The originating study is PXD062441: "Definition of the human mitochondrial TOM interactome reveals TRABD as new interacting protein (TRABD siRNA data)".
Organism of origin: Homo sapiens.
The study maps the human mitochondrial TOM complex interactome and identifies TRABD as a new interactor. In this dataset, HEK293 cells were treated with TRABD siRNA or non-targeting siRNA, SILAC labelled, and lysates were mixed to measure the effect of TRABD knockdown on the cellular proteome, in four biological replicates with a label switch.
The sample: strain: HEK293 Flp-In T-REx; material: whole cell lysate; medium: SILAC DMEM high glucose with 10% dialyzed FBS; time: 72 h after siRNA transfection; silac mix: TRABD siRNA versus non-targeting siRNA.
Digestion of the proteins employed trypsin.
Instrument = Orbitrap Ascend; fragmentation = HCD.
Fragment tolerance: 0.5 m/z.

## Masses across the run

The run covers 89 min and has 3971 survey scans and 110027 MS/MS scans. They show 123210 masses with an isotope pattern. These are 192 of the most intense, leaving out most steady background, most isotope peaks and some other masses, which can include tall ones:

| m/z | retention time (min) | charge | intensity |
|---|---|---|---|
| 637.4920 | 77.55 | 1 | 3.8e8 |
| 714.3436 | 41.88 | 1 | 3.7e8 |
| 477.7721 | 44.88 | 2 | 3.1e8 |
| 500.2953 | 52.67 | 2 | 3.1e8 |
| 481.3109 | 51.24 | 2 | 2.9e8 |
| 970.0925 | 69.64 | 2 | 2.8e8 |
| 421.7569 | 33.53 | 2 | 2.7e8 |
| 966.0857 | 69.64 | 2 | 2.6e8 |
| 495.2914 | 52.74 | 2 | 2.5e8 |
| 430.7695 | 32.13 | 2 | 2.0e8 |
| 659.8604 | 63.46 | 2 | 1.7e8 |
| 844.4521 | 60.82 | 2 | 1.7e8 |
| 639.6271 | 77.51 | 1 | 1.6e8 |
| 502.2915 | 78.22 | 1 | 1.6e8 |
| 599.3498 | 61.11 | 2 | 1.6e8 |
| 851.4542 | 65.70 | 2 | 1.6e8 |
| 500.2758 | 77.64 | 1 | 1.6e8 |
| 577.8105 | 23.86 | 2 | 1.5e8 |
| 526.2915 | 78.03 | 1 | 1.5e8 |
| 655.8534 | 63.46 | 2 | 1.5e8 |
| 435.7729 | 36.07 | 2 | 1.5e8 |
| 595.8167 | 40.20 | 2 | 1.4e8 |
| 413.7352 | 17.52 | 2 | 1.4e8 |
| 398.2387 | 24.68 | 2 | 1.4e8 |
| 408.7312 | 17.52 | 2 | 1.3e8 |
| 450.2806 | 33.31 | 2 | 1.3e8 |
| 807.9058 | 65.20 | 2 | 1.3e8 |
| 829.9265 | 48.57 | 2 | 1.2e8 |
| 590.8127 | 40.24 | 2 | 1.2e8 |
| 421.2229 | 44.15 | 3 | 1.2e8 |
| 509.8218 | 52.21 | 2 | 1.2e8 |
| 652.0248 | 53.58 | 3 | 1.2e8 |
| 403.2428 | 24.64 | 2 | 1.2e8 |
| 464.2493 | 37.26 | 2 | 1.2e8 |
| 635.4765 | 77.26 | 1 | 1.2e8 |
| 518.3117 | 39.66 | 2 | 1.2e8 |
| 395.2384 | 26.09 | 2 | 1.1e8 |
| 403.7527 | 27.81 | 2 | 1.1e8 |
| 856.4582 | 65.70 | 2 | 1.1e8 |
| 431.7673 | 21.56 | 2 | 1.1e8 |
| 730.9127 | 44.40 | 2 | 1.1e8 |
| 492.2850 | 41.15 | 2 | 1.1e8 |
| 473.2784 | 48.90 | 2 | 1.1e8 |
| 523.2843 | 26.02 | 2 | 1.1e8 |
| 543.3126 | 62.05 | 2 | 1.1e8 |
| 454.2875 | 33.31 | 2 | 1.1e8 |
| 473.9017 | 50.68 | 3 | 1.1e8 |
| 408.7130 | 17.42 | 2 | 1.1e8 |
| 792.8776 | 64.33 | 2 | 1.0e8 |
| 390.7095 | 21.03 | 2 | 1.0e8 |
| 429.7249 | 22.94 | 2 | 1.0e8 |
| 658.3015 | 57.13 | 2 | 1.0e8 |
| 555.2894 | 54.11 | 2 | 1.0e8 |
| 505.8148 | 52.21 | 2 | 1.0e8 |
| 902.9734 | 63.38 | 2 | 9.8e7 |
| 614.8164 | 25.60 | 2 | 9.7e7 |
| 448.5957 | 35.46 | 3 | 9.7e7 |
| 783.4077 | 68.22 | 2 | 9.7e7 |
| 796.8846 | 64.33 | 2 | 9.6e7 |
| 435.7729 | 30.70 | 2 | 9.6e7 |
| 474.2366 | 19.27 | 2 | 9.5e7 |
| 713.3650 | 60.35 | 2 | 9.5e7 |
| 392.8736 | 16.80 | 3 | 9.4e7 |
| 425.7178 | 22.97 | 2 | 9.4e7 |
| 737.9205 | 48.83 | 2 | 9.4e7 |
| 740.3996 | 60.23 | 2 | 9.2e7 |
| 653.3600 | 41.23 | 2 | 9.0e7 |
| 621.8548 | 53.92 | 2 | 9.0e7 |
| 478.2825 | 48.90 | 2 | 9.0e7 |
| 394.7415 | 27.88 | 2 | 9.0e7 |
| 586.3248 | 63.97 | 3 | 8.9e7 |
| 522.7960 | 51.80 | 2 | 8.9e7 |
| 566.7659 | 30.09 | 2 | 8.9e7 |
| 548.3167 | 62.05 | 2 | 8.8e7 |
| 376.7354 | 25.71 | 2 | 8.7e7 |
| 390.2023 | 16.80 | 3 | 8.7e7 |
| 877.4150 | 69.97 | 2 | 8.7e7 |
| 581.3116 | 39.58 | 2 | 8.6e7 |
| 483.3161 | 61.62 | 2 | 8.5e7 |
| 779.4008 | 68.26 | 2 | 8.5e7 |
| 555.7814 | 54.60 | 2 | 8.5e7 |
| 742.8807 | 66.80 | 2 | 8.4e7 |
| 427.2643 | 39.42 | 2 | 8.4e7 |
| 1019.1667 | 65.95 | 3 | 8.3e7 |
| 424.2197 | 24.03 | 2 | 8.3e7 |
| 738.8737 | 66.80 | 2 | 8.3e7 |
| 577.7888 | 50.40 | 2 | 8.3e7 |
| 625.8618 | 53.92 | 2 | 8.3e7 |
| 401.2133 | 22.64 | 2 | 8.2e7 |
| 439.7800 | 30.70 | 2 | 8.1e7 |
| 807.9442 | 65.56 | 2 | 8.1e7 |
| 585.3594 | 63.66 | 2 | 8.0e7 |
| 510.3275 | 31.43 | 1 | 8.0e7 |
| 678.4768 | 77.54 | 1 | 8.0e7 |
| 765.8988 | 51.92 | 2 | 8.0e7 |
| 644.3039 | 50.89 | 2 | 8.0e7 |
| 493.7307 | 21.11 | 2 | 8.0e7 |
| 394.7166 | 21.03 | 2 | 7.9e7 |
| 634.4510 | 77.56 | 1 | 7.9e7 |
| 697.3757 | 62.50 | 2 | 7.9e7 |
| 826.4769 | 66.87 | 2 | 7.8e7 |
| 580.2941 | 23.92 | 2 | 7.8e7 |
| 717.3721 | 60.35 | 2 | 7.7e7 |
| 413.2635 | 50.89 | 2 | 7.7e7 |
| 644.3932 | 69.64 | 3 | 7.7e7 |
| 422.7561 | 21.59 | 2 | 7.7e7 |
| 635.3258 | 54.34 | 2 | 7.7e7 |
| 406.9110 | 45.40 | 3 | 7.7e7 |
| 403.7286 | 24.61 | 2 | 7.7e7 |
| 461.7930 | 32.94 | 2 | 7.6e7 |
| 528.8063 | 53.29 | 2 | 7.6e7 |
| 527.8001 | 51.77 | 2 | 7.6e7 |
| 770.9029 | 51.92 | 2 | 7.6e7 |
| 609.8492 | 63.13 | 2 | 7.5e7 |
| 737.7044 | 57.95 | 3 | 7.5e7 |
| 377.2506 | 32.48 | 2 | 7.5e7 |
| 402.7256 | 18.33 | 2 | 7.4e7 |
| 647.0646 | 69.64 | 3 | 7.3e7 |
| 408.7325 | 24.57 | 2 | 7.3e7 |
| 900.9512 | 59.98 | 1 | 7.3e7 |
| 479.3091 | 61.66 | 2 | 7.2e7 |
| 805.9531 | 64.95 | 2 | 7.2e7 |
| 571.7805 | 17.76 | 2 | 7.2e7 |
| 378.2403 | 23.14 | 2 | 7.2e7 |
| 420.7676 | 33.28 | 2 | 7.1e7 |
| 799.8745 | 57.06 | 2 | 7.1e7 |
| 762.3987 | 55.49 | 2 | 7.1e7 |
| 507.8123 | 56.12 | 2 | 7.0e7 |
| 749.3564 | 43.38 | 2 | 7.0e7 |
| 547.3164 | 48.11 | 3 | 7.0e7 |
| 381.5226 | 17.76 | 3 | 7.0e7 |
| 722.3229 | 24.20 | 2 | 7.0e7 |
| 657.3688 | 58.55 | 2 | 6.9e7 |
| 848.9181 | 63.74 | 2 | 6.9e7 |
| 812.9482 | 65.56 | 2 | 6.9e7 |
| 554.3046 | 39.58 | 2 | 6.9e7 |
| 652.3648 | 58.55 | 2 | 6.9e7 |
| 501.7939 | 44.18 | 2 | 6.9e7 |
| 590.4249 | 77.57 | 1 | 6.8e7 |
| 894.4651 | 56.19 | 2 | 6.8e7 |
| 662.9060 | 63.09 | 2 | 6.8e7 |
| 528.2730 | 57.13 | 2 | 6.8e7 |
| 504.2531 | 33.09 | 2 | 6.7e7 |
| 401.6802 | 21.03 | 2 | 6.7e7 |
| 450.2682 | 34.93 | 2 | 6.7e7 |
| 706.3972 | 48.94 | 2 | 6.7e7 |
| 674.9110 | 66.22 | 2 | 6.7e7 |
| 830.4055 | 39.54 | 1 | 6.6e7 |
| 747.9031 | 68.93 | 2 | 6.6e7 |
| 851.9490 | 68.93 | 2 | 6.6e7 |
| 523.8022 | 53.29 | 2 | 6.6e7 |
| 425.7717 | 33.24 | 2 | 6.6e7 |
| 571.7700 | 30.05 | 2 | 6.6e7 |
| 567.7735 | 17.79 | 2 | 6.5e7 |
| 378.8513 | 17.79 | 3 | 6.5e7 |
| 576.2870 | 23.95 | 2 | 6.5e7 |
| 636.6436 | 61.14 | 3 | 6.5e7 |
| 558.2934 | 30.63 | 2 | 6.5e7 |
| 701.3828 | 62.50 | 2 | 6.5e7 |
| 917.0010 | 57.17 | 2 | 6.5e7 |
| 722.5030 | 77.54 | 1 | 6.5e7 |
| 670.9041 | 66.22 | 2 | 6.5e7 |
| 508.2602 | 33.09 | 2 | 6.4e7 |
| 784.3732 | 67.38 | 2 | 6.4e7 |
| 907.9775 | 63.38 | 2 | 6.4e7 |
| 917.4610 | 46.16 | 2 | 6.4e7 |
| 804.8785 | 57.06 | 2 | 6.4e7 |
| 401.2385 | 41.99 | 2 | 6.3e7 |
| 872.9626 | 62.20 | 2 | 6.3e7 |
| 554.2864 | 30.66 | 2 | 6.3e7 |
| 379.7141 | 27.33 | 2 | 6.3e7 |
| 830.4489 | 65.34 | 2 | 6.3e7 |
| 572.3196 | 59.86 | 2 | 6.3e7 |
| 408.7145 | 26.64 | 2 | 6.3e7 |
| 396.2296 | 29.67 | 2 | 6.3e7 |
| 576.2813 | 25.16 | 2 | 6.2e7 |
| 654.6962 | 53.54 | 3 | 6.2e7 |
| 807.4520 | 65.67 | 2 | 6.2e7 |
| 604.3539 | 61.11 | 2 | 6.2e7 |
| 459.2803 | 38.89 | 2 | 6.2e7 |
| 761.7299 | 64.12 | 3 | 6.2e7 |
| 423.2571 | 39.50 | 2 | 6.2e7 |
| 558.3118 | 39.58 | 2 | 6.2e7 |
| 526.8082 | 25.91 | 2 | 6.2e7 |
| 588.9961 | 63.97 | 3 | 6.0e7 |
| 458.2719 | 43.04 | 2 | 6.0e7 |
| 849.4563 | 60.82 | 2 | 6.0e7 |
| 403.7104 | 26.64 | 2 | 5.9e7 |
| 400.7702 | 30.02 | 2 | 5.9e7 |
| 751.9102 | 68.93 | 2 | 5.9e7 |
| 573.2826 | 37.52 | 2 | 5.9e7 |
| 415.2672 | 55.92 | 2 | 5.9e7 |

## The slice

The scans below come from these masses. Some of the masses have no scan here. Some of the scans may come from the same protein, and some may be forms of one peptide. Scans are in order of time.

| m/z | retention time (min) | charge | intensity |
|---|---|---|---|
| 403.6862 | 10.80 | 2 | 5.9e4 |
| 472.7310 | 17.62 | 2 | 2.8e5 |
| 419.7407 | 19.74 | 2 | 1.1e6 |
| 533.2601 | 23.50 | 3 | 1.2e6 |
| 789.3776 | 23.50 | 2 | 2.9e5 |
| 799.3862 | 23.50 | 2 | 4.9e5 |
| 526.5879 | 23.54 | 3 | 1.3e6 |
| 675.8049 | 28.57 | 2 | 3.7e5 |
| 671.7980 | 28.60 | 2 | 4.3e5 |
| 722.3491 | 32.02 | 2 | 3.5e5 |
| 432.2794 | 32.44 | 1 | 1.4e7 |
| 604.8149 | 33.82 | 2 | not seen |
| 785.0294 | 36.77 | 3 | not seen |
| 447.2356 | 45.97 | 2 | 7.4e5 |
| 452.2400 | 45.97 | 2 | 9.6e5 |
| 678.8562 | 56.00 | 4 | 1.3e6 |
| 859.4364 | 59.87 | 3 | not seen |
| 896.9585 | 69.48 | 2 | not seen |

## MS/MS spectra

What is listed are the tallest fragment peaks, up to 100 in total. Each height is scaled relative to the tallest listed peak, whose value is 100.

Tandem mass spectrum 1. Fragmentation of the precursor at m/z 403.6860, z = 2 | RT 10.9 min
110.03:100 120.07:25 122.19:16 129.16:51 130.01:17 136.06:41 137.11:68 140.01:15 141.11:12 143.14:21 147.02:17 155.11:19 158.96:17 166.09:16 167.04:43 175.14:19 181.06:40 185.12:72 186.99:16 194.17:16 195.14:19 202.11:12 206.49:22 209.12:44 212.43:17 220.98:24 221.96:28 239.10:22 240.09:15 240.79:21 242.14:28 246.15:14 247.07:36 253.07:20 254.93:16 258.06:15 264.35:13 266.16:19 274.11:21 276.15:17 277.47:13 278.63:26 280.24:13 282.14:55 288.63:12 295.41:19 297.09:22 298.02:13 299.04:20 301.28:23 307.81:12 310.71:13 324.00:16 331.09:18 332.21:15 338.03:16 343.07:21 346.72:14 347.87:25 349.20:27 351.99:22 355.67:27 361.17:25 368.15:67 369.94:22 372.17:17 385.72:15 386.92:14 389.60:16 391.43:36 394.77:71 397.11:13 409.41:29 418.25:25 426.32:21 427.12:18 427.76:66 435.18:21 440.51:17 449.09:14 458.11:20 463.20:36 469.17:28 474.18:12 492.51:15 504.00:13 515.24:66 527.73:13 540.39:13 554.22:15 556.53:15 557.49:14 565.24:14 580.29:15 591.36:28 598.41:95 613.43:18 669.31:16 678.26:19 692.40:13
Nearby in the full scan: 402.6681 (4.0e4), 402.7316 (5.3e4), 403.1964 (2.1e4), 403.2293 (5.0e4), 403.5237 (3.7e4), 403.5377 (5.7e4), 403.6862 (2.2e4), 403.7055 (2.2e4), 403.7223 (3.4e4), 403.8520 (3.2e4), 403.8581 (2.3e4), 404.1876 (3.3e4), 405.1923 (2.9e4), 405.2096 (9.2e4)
Best hit: QYGSEGR(+10.01)
Estimated confidence: good, 95%
Protein: Transmembrane emp24 domain-containing protein 9 (TMED9, Q9BVK6) (or a close relative)
Peak annotations:
* 136.06 = Imm-Y
* 167.04 = y1-H2O
* 185.12 = y1
* 242.14 = y2
* 274.11 = b2-H2O
* 331.09 = b3-H2O
* 349.20 = b3
* 394.77 = p-H2O²⁺
* 458.11 = y4
* 515.24 = y5
* 565.24 = b5
* 678.26 = y6

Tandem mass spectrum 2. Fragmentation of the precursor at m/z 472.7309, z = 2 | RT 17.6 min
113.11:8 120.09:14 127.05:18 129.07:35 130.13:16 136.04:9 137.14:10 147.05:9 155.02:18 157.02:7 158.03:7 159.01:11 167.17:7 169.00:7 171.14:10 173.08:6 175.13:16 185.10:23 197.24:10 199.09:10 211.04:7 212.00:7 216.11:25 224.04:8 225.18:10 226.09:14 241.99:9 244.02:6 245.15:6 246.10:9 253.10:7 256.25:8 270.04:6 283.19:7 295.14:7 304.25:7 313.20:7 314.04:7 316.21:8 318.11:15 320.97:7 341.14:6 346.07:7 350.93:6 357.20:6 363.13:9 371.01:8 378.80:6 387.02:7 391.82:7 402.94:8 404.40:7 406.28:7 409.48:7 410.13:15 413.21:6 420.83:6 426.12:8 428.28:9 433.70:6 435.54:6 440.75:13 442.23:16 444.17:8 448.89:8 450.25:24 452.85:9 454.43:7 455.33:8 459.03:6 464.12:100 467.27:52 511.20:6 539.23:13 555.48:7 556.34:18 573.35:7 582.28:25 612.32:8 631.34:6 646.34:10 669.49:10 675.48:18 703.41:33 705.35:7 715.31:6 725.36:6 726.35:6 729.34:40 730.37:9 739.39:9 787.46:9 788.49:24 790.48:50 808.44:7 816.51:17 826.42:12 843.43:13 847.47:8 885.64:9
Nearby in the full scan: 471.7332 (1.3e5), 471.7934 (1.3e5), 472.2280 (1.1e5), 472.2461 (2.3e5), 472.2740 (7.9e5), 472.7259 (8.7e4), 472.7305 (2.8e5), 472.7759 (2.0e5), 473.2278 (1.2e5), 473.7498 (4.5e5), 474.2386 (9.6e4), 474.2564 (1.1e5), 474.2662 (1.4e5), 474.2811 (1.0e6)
Best hit: TNFDGPSAK(+8.01)
Estimated confidence: firm, 99%
Protein: EKC/KEOPS complex subunit GON7 (GON7, Q9BXV9)
Peak annotations:
* 120.09 = Imm-F
* 137.14 = y1-H2O
* 155.02 = y1
* 199.09 = b2-NH3
* 216.11 = b2
* 226.09 = y2
* 295.14 = y3-H2O
* 313.20 = y3
* 346.07 = b3-NH3
* 363.13 = b3
* 410.13 = y4
* 464.12 = p-H2O²⁺
* 467.27 = y5
* 582.28 = y6
* 729.34 = y7
* 730.37 = y7 iso1
* 790.48 = b8
* 826.42 = y8-NH3
* 843.43 = y8

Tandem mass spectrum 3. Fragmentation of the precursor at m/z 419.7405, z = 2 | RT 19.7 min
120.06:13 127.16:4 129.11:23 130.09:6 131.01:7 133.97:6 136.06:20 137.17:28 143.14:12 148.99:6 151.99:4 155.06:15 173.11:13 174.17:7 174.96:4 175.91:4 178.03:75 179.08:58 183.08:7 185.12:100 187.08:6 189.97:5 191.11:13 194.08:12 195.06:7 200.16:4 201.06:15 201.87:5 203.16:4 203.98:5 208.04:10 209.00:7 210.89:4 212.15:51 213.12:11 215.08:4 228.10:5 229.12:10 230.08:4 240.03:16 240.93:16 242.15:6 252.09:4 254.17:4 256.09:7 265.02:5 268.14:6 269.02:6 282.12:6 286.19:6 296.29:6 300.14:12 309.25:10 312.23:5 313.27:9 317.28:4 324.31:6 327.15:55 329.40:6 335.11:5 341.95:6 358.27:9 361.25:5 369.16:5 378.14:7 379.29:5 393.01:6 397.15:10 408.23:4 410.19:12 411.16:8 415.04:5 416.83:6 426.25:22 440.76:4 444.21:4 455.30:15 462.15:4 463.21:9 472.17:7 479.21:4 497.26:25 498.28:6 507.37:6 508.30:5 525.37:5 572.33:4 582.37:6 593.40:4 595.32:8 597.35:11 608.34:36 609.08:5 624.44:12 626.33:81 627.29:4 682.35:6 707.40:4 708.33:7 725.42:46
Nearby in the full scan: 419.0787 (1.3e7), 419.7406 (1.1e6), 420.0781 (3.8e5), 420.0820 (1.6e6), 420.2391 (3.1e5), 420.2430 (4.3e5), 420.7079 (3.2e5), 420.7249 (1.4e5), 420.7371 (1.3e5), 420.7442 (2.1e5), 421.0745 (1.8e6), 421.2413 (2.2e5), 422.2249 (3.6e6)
Best hit: LVEAVDGK(+8.01)
Estimated confidence: firm, 98%
Protein: Procollagen galactosyltransferase 1 (COLGALT1, Q8NBJ5) (or a close relative)
Peak annotations:
* 137.17 = y1-H2O
* 155.06 = y1
* 185.12 = a2
* 194.08 = y2-H2O
* 212.15 = y2
* 213.12 = b2
* 327.15 = y3
* 408.23 = y4-H2O
* 426.25 = y4
* 497.26 = y5
* 498.28 = y5 iso1
* 626.33 = y6
* 707.40 = y7-H2O
* 708.33 = y7-NH3
* 725.42 = y7

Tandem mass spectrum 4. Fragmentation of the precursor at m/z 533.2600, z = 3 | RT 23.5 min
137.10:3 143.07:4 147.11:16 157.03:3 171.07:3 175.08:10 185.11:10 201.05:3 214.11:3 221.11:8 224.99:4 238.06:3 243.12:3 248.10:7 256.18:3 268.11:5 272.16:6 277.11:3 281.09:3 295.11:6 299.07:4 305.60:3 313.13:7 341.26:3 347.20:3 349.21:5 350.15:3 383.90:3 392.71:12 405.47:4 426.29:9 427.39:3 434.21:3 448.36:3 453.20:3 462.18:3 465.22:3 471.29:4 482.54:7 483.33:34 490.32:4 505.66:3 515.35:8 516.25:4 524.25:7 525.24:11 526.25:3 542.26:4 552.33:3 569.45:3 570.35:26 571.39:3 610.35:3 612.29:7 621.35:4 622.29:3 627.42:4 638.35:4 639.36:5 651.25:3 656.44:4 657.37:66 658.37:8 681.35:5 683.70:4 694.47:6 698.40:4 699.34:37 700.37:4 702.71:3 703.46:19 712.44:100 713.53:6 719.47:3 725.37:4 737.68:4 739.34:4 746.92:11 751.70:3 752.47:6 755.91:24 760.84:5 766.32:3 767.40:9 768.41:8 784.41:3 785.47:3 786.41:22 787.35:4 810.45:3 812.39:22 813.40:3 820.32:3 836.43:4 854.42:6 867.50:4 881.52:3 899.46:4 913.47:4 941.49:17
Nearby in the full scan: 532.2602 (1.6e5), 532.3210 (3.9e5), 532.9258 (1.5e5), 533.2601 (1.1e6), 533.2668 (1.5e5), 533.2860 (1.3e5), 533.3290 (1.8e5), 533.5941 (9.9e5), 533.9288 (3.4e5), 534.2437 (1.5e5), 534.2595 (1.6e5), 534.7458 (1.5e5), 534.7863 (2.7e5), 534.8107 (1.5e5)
Best hit: SSGGR(+10.01)EDLESSGLQR(+10.01)
Estimated confidence: firm, 99%
Protein: Jupiter microtubule associated homolog 1 (JPT1, Q9UK76)
Peak annotations:
* 147.11 = a2
* 175.08 = b2
* 185.11 = y1
* 313.13 = y2
* 426.29 = y3
* 427.39 = y3 iso1
* 483.33 = y4
* 552.33 = y5-H2O
* 570.35 = y5
* 571.39 = y5 iso1
* 639.36 = y6-H2O
* 657.37 = y6
* 658.37 = y6 iso1
* 699.34 = b7
* 700.37 = b7 iso1
* 703.46 = y13-H2O²⁺
* 712.44 = y13²⁺
* 746.92 = y14-H2O²⁺
* 755.91 = y14²⁺
* 786.41 = y7
* 787.35 = y7 iso1
* 812.39 = b8
* 813.40 = b8 iso1
* 899.46 = y8
* 941.49 = b9

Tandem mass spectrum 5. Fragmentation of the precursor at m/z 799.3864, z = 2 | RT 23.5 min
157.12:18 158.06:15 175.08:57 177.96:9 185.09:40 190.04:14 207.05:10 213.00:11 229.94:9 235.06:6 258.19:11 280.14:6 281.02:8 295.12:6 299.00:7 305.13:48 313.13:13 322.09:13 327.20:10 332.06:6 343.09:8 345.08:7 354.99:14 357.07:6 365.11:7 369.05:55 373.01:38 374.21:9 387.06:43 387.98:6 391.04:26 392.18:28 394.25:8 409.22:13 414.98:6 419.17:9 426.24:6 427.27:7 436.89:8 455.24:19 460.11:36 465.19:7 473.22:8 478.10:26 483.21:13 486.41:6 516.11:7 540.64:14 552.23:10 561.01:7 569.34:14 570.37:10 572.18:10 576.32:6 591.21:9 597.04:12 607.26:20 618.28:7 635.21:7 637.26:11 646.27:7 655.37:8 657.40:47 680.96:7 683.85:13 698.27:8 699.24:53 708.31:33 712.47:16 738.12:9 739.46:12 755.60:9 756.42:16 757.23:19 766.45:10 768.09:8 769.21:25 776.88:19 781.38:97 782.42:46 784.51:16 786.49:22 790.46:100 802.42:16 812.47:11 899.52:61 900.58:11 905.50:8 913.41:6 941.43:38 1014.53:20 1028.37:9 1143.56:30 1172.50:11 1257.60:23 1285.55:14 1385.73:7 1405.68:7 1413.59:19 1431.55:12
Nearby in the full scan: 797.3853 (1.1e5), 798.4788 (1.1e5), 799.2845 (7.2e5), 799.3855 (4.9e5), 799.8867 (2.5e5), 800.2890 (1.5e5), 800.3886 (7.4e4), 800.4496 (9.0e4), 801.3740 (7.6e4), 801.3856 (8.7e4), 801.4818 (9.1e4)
The same neutral mass as scan 4, in a different charge state and at about the same time. Shared peaks include scan 4's y2, y3, y4, y5, y6, y7, y8 and y13²⁺.
Best hit: SSGGR(+10.01)EDLESSGLQR(+10.01)
Estimated confidence: firm, 99%
Protein: Jupiter microtubule associated homolog 1 (JPT1, Q9UK76)
Peak annotations:
* 157.12 = b2-H2O
* 175.08 = b2
* 185.09 = y1
* 295.12 = y2-H2O
* 313.13 = y2
* 409.22 = y3-NH3
* 426.24 = y3
* 427.27 = a5
* 455.24 = b5
* 483.21 = y4
* 570.37 = y5
* 655.37 = y11²⁺
* 657.40 = y6
* 683.85 = y12²⁺
* 699.24 = b7
* 712.47 = y13²⁺
* 786.49 = y7
* 790.46 = p-H2O²⁺
* 812.47 = b8
* 899.52 = y8
* 900.58 = y8 iso1
* 913.41 = a9
* 941.43 = b9
* 1014.53 = y9
* 1028.37 = b10
* 1143.56 = y10
* 1172.50 = b12
* 1257.60 = a13
* 1285.55 = b13
* 1385.73 = a14
* 1405.68 = y13-H2O
* 1413.59 = b14

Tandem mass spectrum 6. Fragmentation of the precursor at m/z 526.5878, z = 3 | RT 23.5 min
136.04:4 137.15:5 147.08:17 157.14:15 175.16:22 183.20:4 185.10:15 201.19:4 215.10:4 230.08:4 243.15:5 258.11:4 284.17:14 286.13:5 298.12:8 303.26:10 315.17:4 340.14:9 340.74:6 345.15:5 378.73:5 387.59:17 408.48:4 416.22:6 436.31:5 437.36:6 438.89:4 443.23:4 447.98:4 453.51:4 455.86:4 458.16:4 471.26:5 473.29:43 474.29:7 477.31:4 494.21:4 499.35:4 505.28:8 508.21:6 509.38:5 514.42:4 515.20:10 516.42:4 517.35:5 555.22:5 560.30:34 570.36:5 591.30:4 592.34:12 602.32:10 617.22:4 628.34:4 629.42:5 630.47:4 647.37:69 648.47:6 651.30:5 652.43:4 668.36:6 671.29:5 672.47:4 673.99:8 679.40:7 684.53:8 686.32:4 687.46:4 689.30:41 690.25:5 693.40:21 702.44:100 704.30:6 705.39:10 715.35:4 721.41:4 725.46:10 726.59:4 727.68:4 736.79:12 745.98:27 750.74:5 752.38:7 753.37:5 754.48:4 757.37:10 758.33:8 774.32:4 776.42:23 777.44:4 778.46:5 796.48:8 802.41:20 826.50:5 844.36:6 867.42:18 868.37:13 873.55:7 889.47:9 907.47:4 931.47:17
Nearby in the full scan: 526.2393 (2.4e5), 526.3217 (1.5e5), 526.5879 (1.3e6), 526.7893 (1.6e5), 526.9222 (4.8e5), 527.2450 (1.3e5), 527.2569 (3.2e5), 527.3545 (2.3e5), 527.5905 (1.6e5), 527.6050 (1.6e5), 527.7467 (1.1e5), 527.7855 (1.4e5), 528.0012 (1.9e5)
Best hit: SSGGREDLESSGLQR
Estimated confidence: firm, 99%
Protein: Jupiter microtubule associated homolog 1 (JPT1, Q9UK76)
Peak annotations:
* 147.08 = a2
* 157.14 = b2-H2O or y1-H2O
* 175.16 = y1
* 303.26 = y2
* 416.22 = y3
* 473.29 = y4
* 474.29 = y4 iso1
* 560.30 = y5
* 647.37 = y6
* 648.47 = y6 iso1
* 673.99 = y12²⁺
* 689.30 = b7
* 690.25 = b7 iso1
* 693.40 = b14-H2O²⁺ or y13-H2O²⁺
* 702.44 = y13²⁺ or b14²⁺
* 745.98 = y14²⁺
* 776.42 = y7
* 777.44 = y7 iso1
* 802.41 = b8
* 889.47 = y8
* 931.47 = b9

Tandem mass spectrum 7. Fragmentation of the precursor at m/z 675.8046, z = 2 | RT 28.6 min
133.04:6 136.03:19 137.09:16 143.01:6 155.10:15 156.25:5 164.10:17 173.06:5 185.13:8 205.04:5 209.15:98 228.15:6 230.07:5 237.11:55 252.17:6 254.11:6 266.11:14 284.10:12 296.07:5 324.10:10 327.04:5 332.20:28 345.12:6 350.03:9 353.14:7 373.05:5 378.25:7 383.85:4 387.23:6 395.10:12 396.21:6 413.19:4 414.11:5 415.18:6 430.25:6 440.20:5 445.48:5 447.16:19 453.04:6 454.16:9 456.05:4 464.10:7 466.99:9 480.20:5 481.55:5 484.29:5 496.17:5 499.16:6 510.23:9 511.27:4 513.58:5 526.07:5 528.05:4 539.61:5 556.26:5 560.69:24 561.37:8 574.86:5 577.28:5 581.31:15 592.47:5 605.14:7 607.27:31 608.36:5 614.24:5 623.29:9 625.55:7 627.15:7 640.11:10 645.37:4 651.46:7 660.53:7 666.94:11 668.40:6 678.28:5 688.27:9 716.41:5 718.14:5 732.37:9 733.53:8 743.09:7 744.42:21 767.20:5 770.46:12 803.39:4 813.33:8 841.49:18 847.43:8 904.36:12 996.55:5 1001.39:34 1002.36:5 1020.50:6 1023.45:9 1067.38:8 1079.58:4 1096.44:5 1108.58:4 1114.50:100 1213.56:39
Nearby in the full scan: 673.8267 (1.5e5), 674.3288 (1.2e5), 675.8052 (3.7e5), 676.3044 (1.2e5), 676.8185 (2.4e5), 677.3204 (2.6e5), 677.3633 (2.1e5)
Best hit: HVLC(+57.02)AYC(+57.02)YEK(+8.01)
Estimated confidence: firm, 99%
Protein: Large ribosomal subunit protein bL32m (MRPL32, Q9BYC8)
Peak annotations:
* 136.03 = Imm-Y
* 155.10 = y1
* 209.15 = a2
* 237.11 = b2
* 266.11 = y2-H2O
* 284.10 = y2
* 332.20 = b3-H2O
* 430.25 = y3-NH3
* 447.16 = y3
* 510.23 = b4
* 581.31 = b5
* 607.27 = y4
* 608.36 = y4 iso1
* 666.94 = p-H2O²⁺
* 716.41 = a6
* 744.42 = b6
* 770.46 = y5
* 841.49 = y6
* 904.36 = b7
* 1001.39 = y7
* 1002.36 = y7 iso1
* 1067.38 = b8
* 1096.44 = y8-H2O
* 1114.50 = y8
* 1213.56 = y9

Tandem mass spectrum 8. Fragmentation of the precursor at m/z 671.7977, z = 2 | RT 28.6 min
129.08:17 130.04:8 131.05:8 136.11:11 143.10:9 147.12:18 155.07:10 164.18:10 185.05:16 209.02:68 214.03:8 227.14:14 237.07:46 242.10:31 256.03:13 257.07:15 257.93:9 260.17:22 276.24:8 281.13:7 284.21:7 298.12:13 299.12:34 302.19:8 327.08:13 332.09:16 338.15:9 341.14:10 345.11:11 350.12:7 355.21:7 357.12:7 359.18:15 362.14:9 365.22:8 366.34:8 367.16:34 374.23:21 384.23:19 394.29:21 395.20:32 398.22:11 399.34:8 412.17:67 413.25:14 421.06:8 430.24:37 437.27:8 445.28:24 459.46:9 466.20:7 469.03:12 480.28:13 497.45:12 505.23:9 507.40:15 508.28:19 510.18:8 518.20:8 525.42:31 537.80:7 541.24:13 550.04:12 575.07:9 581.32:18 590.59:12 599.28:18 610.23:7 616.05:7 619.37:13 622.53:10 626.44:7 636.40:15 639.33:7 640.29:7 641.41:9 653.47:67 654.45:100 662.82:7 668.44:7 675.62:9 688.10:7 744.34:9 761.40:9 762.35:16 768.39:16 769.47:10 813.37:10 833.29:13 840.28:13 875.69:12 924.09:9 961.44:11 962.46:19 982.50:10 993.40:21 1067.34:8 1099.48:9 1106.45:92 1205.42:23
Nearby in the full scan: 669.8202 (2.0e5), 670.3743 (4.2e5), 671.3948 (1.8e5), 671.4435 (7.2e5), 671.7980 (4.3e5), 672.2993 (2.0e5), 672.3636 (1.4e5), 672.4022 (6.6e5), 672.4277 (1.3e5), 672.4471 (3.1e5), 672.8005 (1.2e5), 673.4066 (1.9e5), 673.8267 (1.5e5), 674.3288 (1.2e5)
Relative to scan 7, this peptide measures about 8.01 Da lighter. The peaks in common include that scan's b2, b4, b5 and b6. Moved by the same mass: that scan's y1 to 147.12, y2 to 276.24, y4 to 599.28, y5 to 762.35, y6 to 833.29.
Best hit: HVLC(+57.02)AYC(+57.02)YEK
Estimated confidence: firm, 99%
Protein: Large ribosomal subunit protein bL32m (MRPL32, Q9BYC8)
Peak annotations:
* 129.08 = y1-H2O
* 136.11 = Imm-Y
* 147.12 = y1
* 209.02 = a2
* 237.07 = b2
* 276.24 = y2
* 350.12 = b3
* 497.45 = y7²⁺
* 510.18 = b4
* 581.32 = b5
* 599.28 = y4
* 662.82 = p-H2O²⁺
* 744.34 = b6
* 762.35 = y5
* 833.29 = y6
* 993.40 = y7
* 1106.45 = y8
* 1205.42 = y9

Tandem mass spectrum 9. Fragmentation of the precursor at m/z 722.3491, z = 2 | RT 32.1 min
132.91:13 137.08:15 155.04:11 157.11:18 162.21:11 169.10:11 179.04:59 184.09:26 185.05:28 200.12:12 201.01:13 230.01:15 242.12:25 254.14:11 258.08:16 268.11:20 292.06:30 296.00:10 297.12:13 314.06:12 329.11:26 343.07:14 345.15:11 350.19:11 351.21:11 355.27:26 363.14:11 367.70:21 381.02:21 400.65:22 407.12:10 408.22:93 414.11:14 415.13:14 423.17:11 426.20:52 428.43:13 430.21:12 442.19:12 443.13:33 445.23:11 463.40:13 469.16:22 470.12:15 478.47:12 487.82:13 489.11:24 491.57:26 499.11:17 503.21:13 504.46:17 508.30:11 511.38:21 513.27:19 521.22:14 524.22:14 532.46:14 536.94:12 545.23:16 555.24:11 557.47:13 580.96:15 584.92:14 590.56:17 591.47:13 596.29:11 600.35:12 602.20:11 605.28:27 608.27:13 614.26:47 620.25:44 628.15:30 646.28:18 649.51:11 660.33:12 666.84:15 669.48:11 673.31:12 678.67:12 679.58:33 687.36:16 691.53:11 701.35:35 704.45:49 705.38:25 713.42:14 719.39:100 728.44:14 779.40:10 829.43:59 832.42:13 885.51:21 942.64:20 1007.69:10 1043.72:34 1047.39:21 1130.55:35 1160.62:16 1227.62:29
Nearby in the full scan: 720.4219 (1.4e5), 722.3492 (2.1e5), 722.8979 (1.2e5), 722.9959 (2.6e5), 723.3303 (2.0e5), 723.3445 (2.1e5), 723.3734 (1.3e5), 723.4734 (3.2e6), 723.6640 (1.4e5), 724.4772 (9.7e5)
Best hit: TDPSTLTEEEVSK(+8.01)
Estimated confidence: firm, 99%
Protein: Monofunctional C1-tetrahydrofolate synthase, mitochondrial (MTHFD1L, Q6UB35)
Peak annotations:
* 137.08 = y1-H2O
* 155.04 = y1
* 242.12 = y2
* 314.06 = b3
* 614.26 = y11²⁺
* 713.42 = p-H2O²⁺
* 728.44 = y6
* 829.43 = y7
* 942.64 = y8
* 1043.72 = y9
* 1130.55 = y10
* 1227.62 = y11

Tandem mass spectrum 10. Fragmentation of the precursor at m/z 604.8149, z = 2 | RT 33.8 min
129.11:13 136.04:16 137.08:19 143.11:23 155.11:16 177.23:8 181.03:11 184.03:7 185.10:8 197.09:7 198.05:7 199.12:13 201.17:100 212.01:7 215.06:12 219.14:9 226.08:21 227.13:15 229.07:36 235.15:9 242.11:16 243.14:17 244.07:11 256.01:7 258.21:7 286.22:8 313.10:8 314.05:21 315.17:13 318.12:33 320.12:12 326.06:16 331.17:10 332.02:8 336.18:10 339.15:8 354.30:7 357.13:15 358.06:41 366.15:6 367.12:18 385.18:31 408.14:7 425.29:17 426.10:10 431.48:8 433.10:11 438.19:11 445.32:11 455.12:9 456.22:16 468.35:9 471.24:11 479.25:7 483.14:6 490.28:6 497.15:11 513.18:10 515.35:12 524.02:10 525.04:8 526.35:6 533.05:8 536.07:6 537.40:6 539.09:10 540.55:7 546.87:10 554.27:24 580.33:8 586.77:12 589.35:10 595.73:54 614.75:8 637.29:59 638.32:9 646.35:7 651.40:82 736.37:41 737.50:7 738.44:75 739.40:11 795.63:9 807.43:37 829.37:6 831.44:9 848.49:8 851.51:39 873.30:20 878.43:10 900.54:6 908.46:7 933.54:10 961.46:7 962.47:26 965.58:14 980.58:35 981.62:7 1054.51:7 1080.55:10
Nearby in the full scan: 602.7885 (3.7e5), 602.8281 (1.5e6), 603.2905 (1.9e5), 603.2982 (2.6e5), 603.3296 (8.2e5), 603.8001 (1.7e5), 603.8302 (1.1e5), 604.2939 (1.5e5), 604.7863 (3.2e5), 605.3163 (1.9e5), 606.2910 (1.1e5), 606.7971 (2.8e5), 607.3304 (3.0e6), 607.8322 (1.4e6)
Best hit: DIELSPEAQAK(+8.01)
Estimated confidence: firm, 99%
Protein: Monofunctional C1-tetrahydrofolate synthase, mitochondrial (MTHFD1L, Q6UB35)
Peak annotations:
* 137.08 = y1-H2O
* 155.11 = y1
* 201.17 = a2
* 226.08 = y2
* 229.07 = b2
* 336.18 = y3-H2O
* 354.30 = y3
* 358.06 = b3
* 425.29 = y4
* 471.24 = b4
* 554.27 = y5
* 595.73 = p-H2O²⁺
* 637.29 = b6-H2O
* 638.32 = b6-H2O iso1
* 651.40 = y6
* 738.44 = y7
* 739.40 = y7 iso1
* 851.51 = y8
* 962.47 = y9-H2O
* 980.58 = y9
* 981.62 = y9 iso1
* 1054.51 = b10

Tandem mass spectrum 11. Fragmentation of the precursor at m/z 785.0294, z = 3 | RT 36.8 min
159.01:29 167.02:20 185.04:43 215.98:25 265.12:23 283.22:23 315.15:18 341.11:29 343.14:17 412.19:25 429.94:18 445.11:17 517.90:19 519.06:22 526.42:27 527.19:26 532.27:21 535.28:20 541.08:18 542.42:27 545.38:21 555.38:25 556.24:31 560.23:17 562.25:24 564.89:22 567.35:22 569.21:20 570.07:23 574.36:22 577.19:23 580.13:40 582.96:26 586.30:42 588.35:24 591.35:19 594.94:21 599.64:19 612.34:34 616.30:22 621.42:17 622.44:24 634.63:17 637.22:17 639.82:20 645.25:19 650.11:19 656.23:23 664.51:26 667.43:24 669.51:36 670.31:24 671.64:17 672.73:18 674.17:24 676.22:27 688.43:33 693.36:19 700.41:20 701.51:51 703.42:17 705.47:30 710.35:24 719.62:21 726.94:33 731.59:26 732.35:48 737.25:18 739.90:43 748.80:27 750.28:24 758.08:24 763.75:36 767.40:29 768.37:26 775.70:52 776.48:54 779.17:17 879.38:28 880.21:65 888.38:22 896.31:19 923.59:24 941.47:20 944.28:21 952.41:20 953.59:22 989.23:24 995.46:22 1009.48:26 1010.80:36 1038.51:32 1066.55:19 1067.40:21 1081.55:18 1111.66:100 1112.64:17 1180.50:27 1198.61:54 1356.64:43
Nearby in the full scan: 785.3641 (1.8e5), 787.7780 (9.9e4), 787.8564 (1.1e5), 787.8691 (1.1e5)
Best hit: SSSADFGTFNTSQSHQTASAVSK(+8.01)
Estimated confidence: tentative, 55%
Lower-ranked matches: something else (tentative, 45%)
Protein: Arf-GAP domain and FG repeat-containing protein 1 (AGFG1, P52594), if the peptide is right
Peak annotations:
* 315.15 = b4-H2O
* 341.11 = y3
* 412.19 = y4
* 577.19 = b6-H2O
* 779.17 = p-H2O³⁺
* 880.21 = y17²⁺
* 953.59 = y18²⁺
* 1010.80 = y19²⁺

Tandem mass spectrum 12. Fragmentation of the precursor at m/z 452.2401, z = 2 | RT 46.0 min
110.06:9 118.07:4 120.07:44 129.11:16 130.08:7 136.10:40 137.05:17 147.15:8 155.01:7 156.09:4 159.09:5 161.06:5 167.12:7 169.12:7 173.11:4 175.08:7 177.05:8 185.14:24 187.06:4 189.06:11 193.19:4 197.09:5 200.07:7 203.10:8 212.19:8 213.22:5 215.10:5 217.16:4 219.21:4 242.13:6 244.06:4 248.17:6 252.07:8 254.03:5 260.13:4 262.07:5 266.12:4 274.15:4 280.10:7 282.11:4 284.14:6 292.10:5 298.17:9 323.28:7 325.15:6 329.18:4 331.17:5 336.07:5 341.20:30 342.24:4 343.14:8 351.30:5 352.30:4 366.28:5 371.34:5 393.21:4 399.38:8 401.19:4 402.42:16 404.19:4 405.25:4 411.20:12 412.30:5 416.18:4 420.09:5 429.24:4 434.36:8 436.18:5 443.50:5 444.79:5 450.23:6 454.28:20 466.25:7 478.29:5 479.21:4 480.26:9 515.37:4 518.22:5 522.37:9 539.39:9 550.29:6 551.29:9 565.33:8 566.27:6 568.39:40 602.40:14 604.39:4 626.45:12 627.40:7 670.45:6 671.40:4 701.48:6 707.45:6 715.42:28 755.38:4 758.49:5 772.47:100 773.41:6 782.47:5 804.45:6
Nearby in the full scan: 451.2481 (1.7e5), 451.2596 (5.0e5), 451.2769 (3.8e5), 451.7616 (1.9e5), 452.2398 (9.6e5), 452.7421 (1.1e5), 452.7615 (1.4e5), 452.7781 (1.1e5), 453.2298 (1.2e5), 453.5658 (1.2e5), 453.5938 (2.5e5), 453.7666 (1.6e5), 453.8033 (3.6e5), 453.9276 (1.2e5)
Best hit: MGFNIGVR(+10.01)
Estimated confidence: firm, 99%
Protein: Trafficking protein particle complex subunit 3 (TRAPPC3, O43617)
Peak annotations:
* 120.07 = Imm-F
* 161.06 = a2
* 167.12 = y1-H2O
* 185.14 = y1
* 189.06 = b2
* 284.14 = y2
* 336.07 = b3
* 341.20 = y3
* 450.23 = b4
* 454.28 = y4
* 551.29 = y5-NH3
* 568.39 = y5
* 715.42 = y6
* 755.38 = y7-NH3
* 772.47 = y7
* 773.41 = y7 iso1

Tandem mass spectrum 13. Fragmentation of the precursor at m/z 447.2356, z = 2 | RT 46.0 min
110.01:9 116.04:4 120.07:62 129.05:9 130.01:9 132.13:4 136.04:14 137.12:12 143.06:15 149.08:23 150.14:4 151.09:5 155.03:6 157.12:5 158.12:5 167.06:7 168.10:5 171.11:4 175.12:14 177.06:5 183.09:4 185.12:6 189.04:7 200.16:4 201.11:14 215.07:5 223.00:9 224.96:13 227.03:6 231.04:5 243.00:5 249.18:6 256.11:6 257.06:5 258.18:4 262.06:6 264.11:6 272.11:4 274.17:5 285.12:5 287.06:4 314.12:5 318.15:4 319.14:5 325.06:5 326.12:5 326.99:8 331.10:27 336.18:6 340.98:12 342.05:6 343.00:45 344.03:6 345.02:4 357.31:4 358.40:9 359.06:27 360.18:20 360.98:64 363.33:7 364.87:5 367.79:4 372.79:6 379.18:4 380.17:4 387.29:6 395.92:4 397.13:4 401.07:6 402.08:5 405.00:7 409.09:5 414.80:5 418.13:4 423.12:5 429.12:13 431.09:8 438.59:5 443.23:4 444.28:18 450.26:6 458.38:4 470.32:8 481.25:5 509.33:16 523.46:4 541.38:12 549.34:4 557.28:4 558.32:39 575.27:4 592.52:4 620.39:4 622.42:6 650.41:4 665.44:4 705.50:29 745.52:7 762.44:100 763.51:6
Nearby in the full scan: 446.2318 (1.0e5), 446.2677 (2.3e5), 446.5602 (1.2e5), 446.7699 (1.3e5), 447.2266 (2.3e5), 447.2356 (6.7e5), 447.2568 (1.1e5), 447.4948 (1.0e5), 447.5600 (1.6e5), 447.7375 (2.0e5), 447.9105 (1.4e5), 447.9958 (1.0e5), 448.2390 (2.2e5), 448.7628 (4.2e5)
Relative to scan 12, the neutral mass is about 10.01 Da lighter. The peaks in common include that scan's b2, b3 and b4. Moved by the same mass: scan 12's y1 to 175.12, y2 to 274.17, y3 to 331.10, y4 to 444.28, y5 to 558.32.
Best hit: MGFNIGVR
Estimated confidence: firm, 99%
Protein: Trafficking protein particle complex subunit 3 (TRAPPC3, O43617)
Peak annotations:
* 120.07 = Imm-F
* 157.12 = y1-H2O
* 158.12 = y1-NH3
* 171.11 = b2-H2O
* 175.12 = y1
* 189.04 = b2
* 274.17 = y2
* 318.15 = b3-H2O
* 331.10 = y3
* 336.18 = b3
* 444.28 = y4
* 450.26 = b4
* 541.38 = y5-NH3
* 558.32 = y5
* 705.50 = y6
* 762.44 = y7
* 763.51 = y7 iso1

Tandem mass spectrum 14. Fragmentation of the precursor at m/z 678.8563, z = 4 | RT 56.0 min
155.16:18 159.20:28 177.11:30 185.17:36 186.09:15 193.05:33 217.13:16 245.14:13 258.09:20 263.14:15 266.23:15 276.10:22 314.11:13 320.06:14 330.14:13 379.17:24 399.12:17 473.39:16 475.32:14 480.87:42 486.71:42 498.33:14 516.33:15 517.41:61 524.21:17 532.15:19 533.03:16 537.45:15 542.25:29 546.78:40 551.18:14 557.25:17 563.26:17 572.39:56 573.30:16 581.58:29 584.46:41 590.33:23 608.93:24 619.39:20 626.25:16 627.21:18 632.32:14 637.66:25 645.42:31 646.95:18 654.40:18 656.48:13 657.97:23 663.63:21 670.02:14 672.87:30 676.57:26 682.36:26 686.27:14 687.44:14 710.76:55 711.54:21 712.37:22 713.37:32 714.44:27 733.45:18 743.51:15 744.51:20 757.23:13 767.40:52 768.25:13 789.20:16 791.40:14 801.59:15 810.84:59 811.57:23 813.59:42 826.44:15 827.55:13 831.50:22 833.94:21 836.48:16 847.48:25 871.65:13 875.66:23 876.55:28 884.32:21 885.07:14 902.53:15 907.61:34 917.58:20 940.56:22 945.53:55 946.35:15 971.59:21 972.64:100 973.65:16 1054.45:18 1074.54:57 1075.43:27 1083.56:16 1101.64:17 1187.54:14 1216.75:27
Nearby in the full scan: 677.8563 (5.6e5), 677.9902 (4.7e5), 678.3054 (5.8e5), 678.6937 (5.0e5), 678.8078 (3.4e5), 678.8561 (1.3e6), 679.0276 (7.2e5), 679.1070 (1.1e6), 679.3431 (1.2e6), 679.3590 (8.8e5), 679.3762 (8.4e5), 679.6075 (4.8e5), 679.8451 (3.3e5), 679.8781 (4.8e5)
Best hit: VLR(+10.01)PPGGGSNFSLGFDEPTEQPVR(+10.01)K(+8.01)
Estimated confidence: firm, 99%
Protein: Jupiter microtubule associated homolog 1 (JPT1, Q9UK76)
Peak annotations:
* 155.16 = y1
* 185.17 = a2
* 473.39 = b10²⁺
* 517.41 = y4
* 546.78 = b11²⁺
* 590.33 = b12²⁺ or y15³⁺
* 645.42 = y5
* 646.95 = b13²⁺
* 687.44 = b7
* 710.76 = y12²⁺
* 744.51 = b8
* 767.40 = y13²⁺
* 810.84 = y14²⁺
* 831.50 = b9
* 875.66 = y7 or y15-H2O²⁺
* 917.58 = a10
* 945.53 = b10
* 946.35 = b10 iso1
* 972.64 = y8
* 973.65 = y8 iso1
* 1101.64 = y9
* 1216.75 = y10

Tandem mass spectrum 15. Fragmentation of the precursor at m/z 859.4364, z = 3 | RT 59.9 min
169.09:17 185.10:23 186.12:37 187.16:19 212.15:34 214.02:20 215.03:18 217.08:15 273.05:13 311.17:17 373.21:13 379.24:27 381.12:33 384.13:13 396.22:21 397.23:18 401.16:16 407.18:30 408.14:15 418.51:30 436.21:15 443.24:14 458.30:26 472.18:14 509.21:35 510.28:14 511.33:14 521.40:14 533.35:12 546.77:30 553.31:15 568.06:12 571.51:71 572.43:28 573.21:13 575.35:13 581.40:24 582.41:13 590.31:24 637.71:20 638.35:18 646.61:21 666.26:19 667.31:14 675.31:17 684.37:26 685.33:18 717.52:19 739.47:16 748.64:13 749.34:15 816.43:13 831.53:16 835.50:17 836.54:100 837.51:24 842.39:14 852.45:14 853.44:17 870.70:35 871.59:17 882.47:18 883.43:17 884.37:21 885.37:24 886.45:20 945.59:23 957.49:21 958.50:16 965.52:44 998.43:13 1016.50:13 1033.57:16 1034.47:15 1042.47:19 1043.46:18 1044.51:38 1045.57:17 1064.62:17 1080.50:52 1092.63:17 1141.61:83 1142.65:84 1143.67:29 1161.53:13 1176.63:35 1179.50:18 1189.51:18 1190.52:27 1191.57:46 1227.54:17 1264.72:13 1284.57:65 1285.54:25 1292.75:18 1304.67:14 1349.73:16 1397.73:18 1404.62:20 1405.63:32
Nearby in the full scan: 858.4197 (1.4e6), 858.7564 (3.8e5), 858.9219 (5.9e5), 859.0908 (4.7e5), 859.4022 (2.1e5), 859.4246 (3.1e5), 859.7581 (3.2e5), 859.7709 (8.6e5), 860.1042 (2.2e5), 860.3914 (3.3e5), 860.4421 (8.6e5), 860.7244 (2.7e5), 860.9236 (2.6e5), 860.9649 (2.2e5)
Relative to scan 14, this peptide measures about 136.11 Da lighter. Shared peaks include that scan's b9 and b11²⁺. Shifted by that mass: that scan's y4 to 381.12 (y3 here), y5 to 509.21 (y4 here), y8 to 836.54 (y7 here), y9 to 965.52 (y8 here), y10 to 1080.50 (y9 here).
Best hit: VLR(+10.01)PPGGGSNFSLGFDEPTEQPVR(+10.01)
Estimated confidence: firm, 99%
Protein: Jupiter microtubule associated homolog 1 (JPT1, Q9UK76)
Peak annotations:
* 185.10 = y1
* 379.24 = b3
* 381.12 = y3
* 458.30 = b4-H2O
* 509.21 = y4
* 510.28 = y4 iso1
* 546.77 = b11²⁺
* 581.40 = b12-H2O²⁺
* 590.31 = b12²⁺
* 638.35 = y5
* 675.31 = b14²⁺
* 739.47 = y6
* 749.34 = b15²⁺
* 816.43 = y14²⁺
* 831.53 = b9
* 836.54 = y7
* 837.51 = y7 iso1
* 853.44 = p-H2O³⁺
* 870.70 = b17²⁺
* 945.59 = y17²⁺ or b10
* 965.52 = y8
* 1080.50 = y9
* 1092.63 = b11
* 1161.53 = b12-H2O
* 1179.50 = b12
* 1227.54 = y10
* 1284.57 = y11
* 1285.54 = y11 iso1
* 1292.75 = b13
* 1349.73 = b14
* 1397.73 = y12

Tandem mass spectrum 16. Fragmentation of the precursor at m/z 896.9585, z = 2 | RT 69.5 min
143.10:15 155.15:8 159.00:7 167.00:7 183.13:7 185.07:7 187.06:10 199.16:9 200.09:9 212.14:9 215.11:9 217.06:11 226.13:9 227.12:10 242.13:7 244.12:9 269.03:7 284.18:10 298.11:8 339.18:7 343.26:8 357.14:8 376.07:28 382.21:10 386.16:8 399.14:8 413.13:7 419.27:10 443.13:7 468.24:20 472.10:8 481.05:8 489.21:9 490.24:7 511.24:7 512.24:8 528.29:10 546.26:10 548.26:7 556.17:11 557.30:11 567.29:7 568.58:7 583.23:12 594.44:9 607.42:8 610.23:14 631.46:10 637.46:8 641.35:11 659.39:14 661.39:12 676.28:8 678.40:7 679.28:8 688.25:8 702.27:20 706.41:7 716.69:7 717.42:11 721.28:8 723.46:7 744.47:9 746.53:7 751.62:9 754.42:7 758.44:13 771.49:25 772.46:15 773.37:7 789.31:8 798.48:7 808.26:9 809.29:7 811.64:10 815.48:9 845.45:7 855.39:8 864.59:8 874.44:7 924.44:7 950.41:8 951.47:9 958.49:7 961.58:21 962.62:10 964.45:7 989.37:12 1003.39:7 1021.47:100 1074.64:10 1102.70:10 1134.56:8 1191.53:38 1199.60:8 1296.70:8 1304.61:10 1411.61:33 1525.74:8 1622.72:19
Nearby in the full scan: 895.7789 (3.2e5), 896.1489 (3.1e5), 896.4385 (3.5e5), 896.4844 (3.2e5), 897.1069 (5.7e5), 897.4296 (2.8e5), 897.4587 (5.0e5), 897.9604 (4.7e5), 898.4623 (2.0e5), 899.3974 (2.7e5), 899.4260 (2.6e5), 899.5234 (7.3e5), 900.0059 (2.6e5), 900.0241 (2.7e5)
Best hit: IFDLIGLPPEDDWPR(+10.01)
Estimated confidence: firm, 99%
Protein: Cyclin-dependent kinase 4 (CDK4, P11802)
Peak annotations:
* 159.00 = Imm-W
* 167.00 = y1-H2O
* 185.07 = y1
* 244.12 = b2-NH3
* 376.07 = b3
* 468.24 = y3
* 489.21 = b4
* 511.24 = y8²⁺
* 583.23 = y4
* 641.35 = b6-H2O
* 659.39 = b6
* 744.47 = a7
* 754.42 = b7-H2O
* 772.46 = b7
* 773.37 = b7 iso1
* 924.44 = y7
* 1003.39 = y8-H2O
* 1021.47 = y8
* 1134.56 = y9
* 1191.53 = y10
* 1304.61 = y11

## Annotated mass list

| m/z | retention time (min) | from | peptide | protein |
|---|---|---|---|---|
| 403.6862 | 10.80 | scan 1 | QYGSEGR(+10.01) | TMED9 (or a close relative) |
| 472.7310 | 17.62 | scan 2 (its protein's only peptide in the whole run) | TNFDGPSAK(+8.01) | GON7 (rests on one peptide) |
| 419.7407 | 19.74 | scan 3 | LVEAVDGK(+8.01) | COLGALT1 (or a close relative) |
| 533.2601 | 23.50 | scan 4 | SSGGR(+10.01)EDLESSGLQR(+10.01) | JPT1 |
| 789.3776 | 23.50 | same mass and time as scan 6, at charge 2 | SSGGREDLESSGLQR | JPT1 |
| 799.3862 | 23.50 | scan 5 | SSGGR(+10.01)EDLESSGLQR(+10.01) | JPT1 |
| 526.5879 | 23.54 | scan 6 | SSGGREDLESSGLQR | JPT1 |
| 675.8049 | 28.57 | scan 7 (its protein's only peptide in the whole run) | HVLC(+57.02)AYC(+57.02)YEK(+8.01) | MRPL32 (rests on one peptide) |
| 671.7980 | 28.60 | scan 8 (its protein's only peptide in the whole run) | HVLC(+57.02)AYC(+57.02)YEK | MRPL32 (rests on one peptide) |
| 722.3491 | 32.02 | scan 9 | TDPSTLTEEEVSK(+8.01) | MTHFD1L |
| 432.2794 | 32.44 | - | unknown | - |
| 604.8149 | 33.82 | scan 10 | DIELSPEAQAK(+8.01) | MTHFD1L |
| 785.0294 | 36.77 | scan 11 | SSSADFGTFNTSQSHQTASAVSK(+8.01) (uncertain) | AGFG1, if the peptide is right |
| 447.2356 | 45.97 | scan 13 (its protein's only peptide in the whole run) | MGFNIGVR | TRAPPC3 (rests on one peptide) |
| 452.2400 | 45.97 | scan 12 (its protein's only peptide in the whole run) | MGFNIGVR(+10.01) | TRAPPC3 (rests on one peptide) |
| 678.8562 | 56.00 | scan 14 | VLR(+10.01)PPGGGSNFSLGFDEPTEQPVR(+10.01)K(+8.01) | JPT1 |
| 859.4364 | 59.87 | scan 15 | VLR(+10.01)PPGGGSNFSLGFDEPTEQPVR(+10.01) | JPT1 |
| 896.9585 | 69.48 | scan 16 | IFDLIGLPPEDDWPR(+10.01) | CDK4 |

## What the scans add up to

- Scans 4, 5, 6, 14 and 15: 3 peptides of Jupiter microtubule associated homolog 1 (JPT1, Q9UK76). These scans cover residues 20-44 and 70-84 of its 154 residues.
- Scans 9 and 10: 2 peptides of Monofunctional C1-tetrahydrofolate synthase, mitochondrial (MTHFD1L, Q6UB35). These scans cover residues 548-560 and 881-891 of its 978 residues.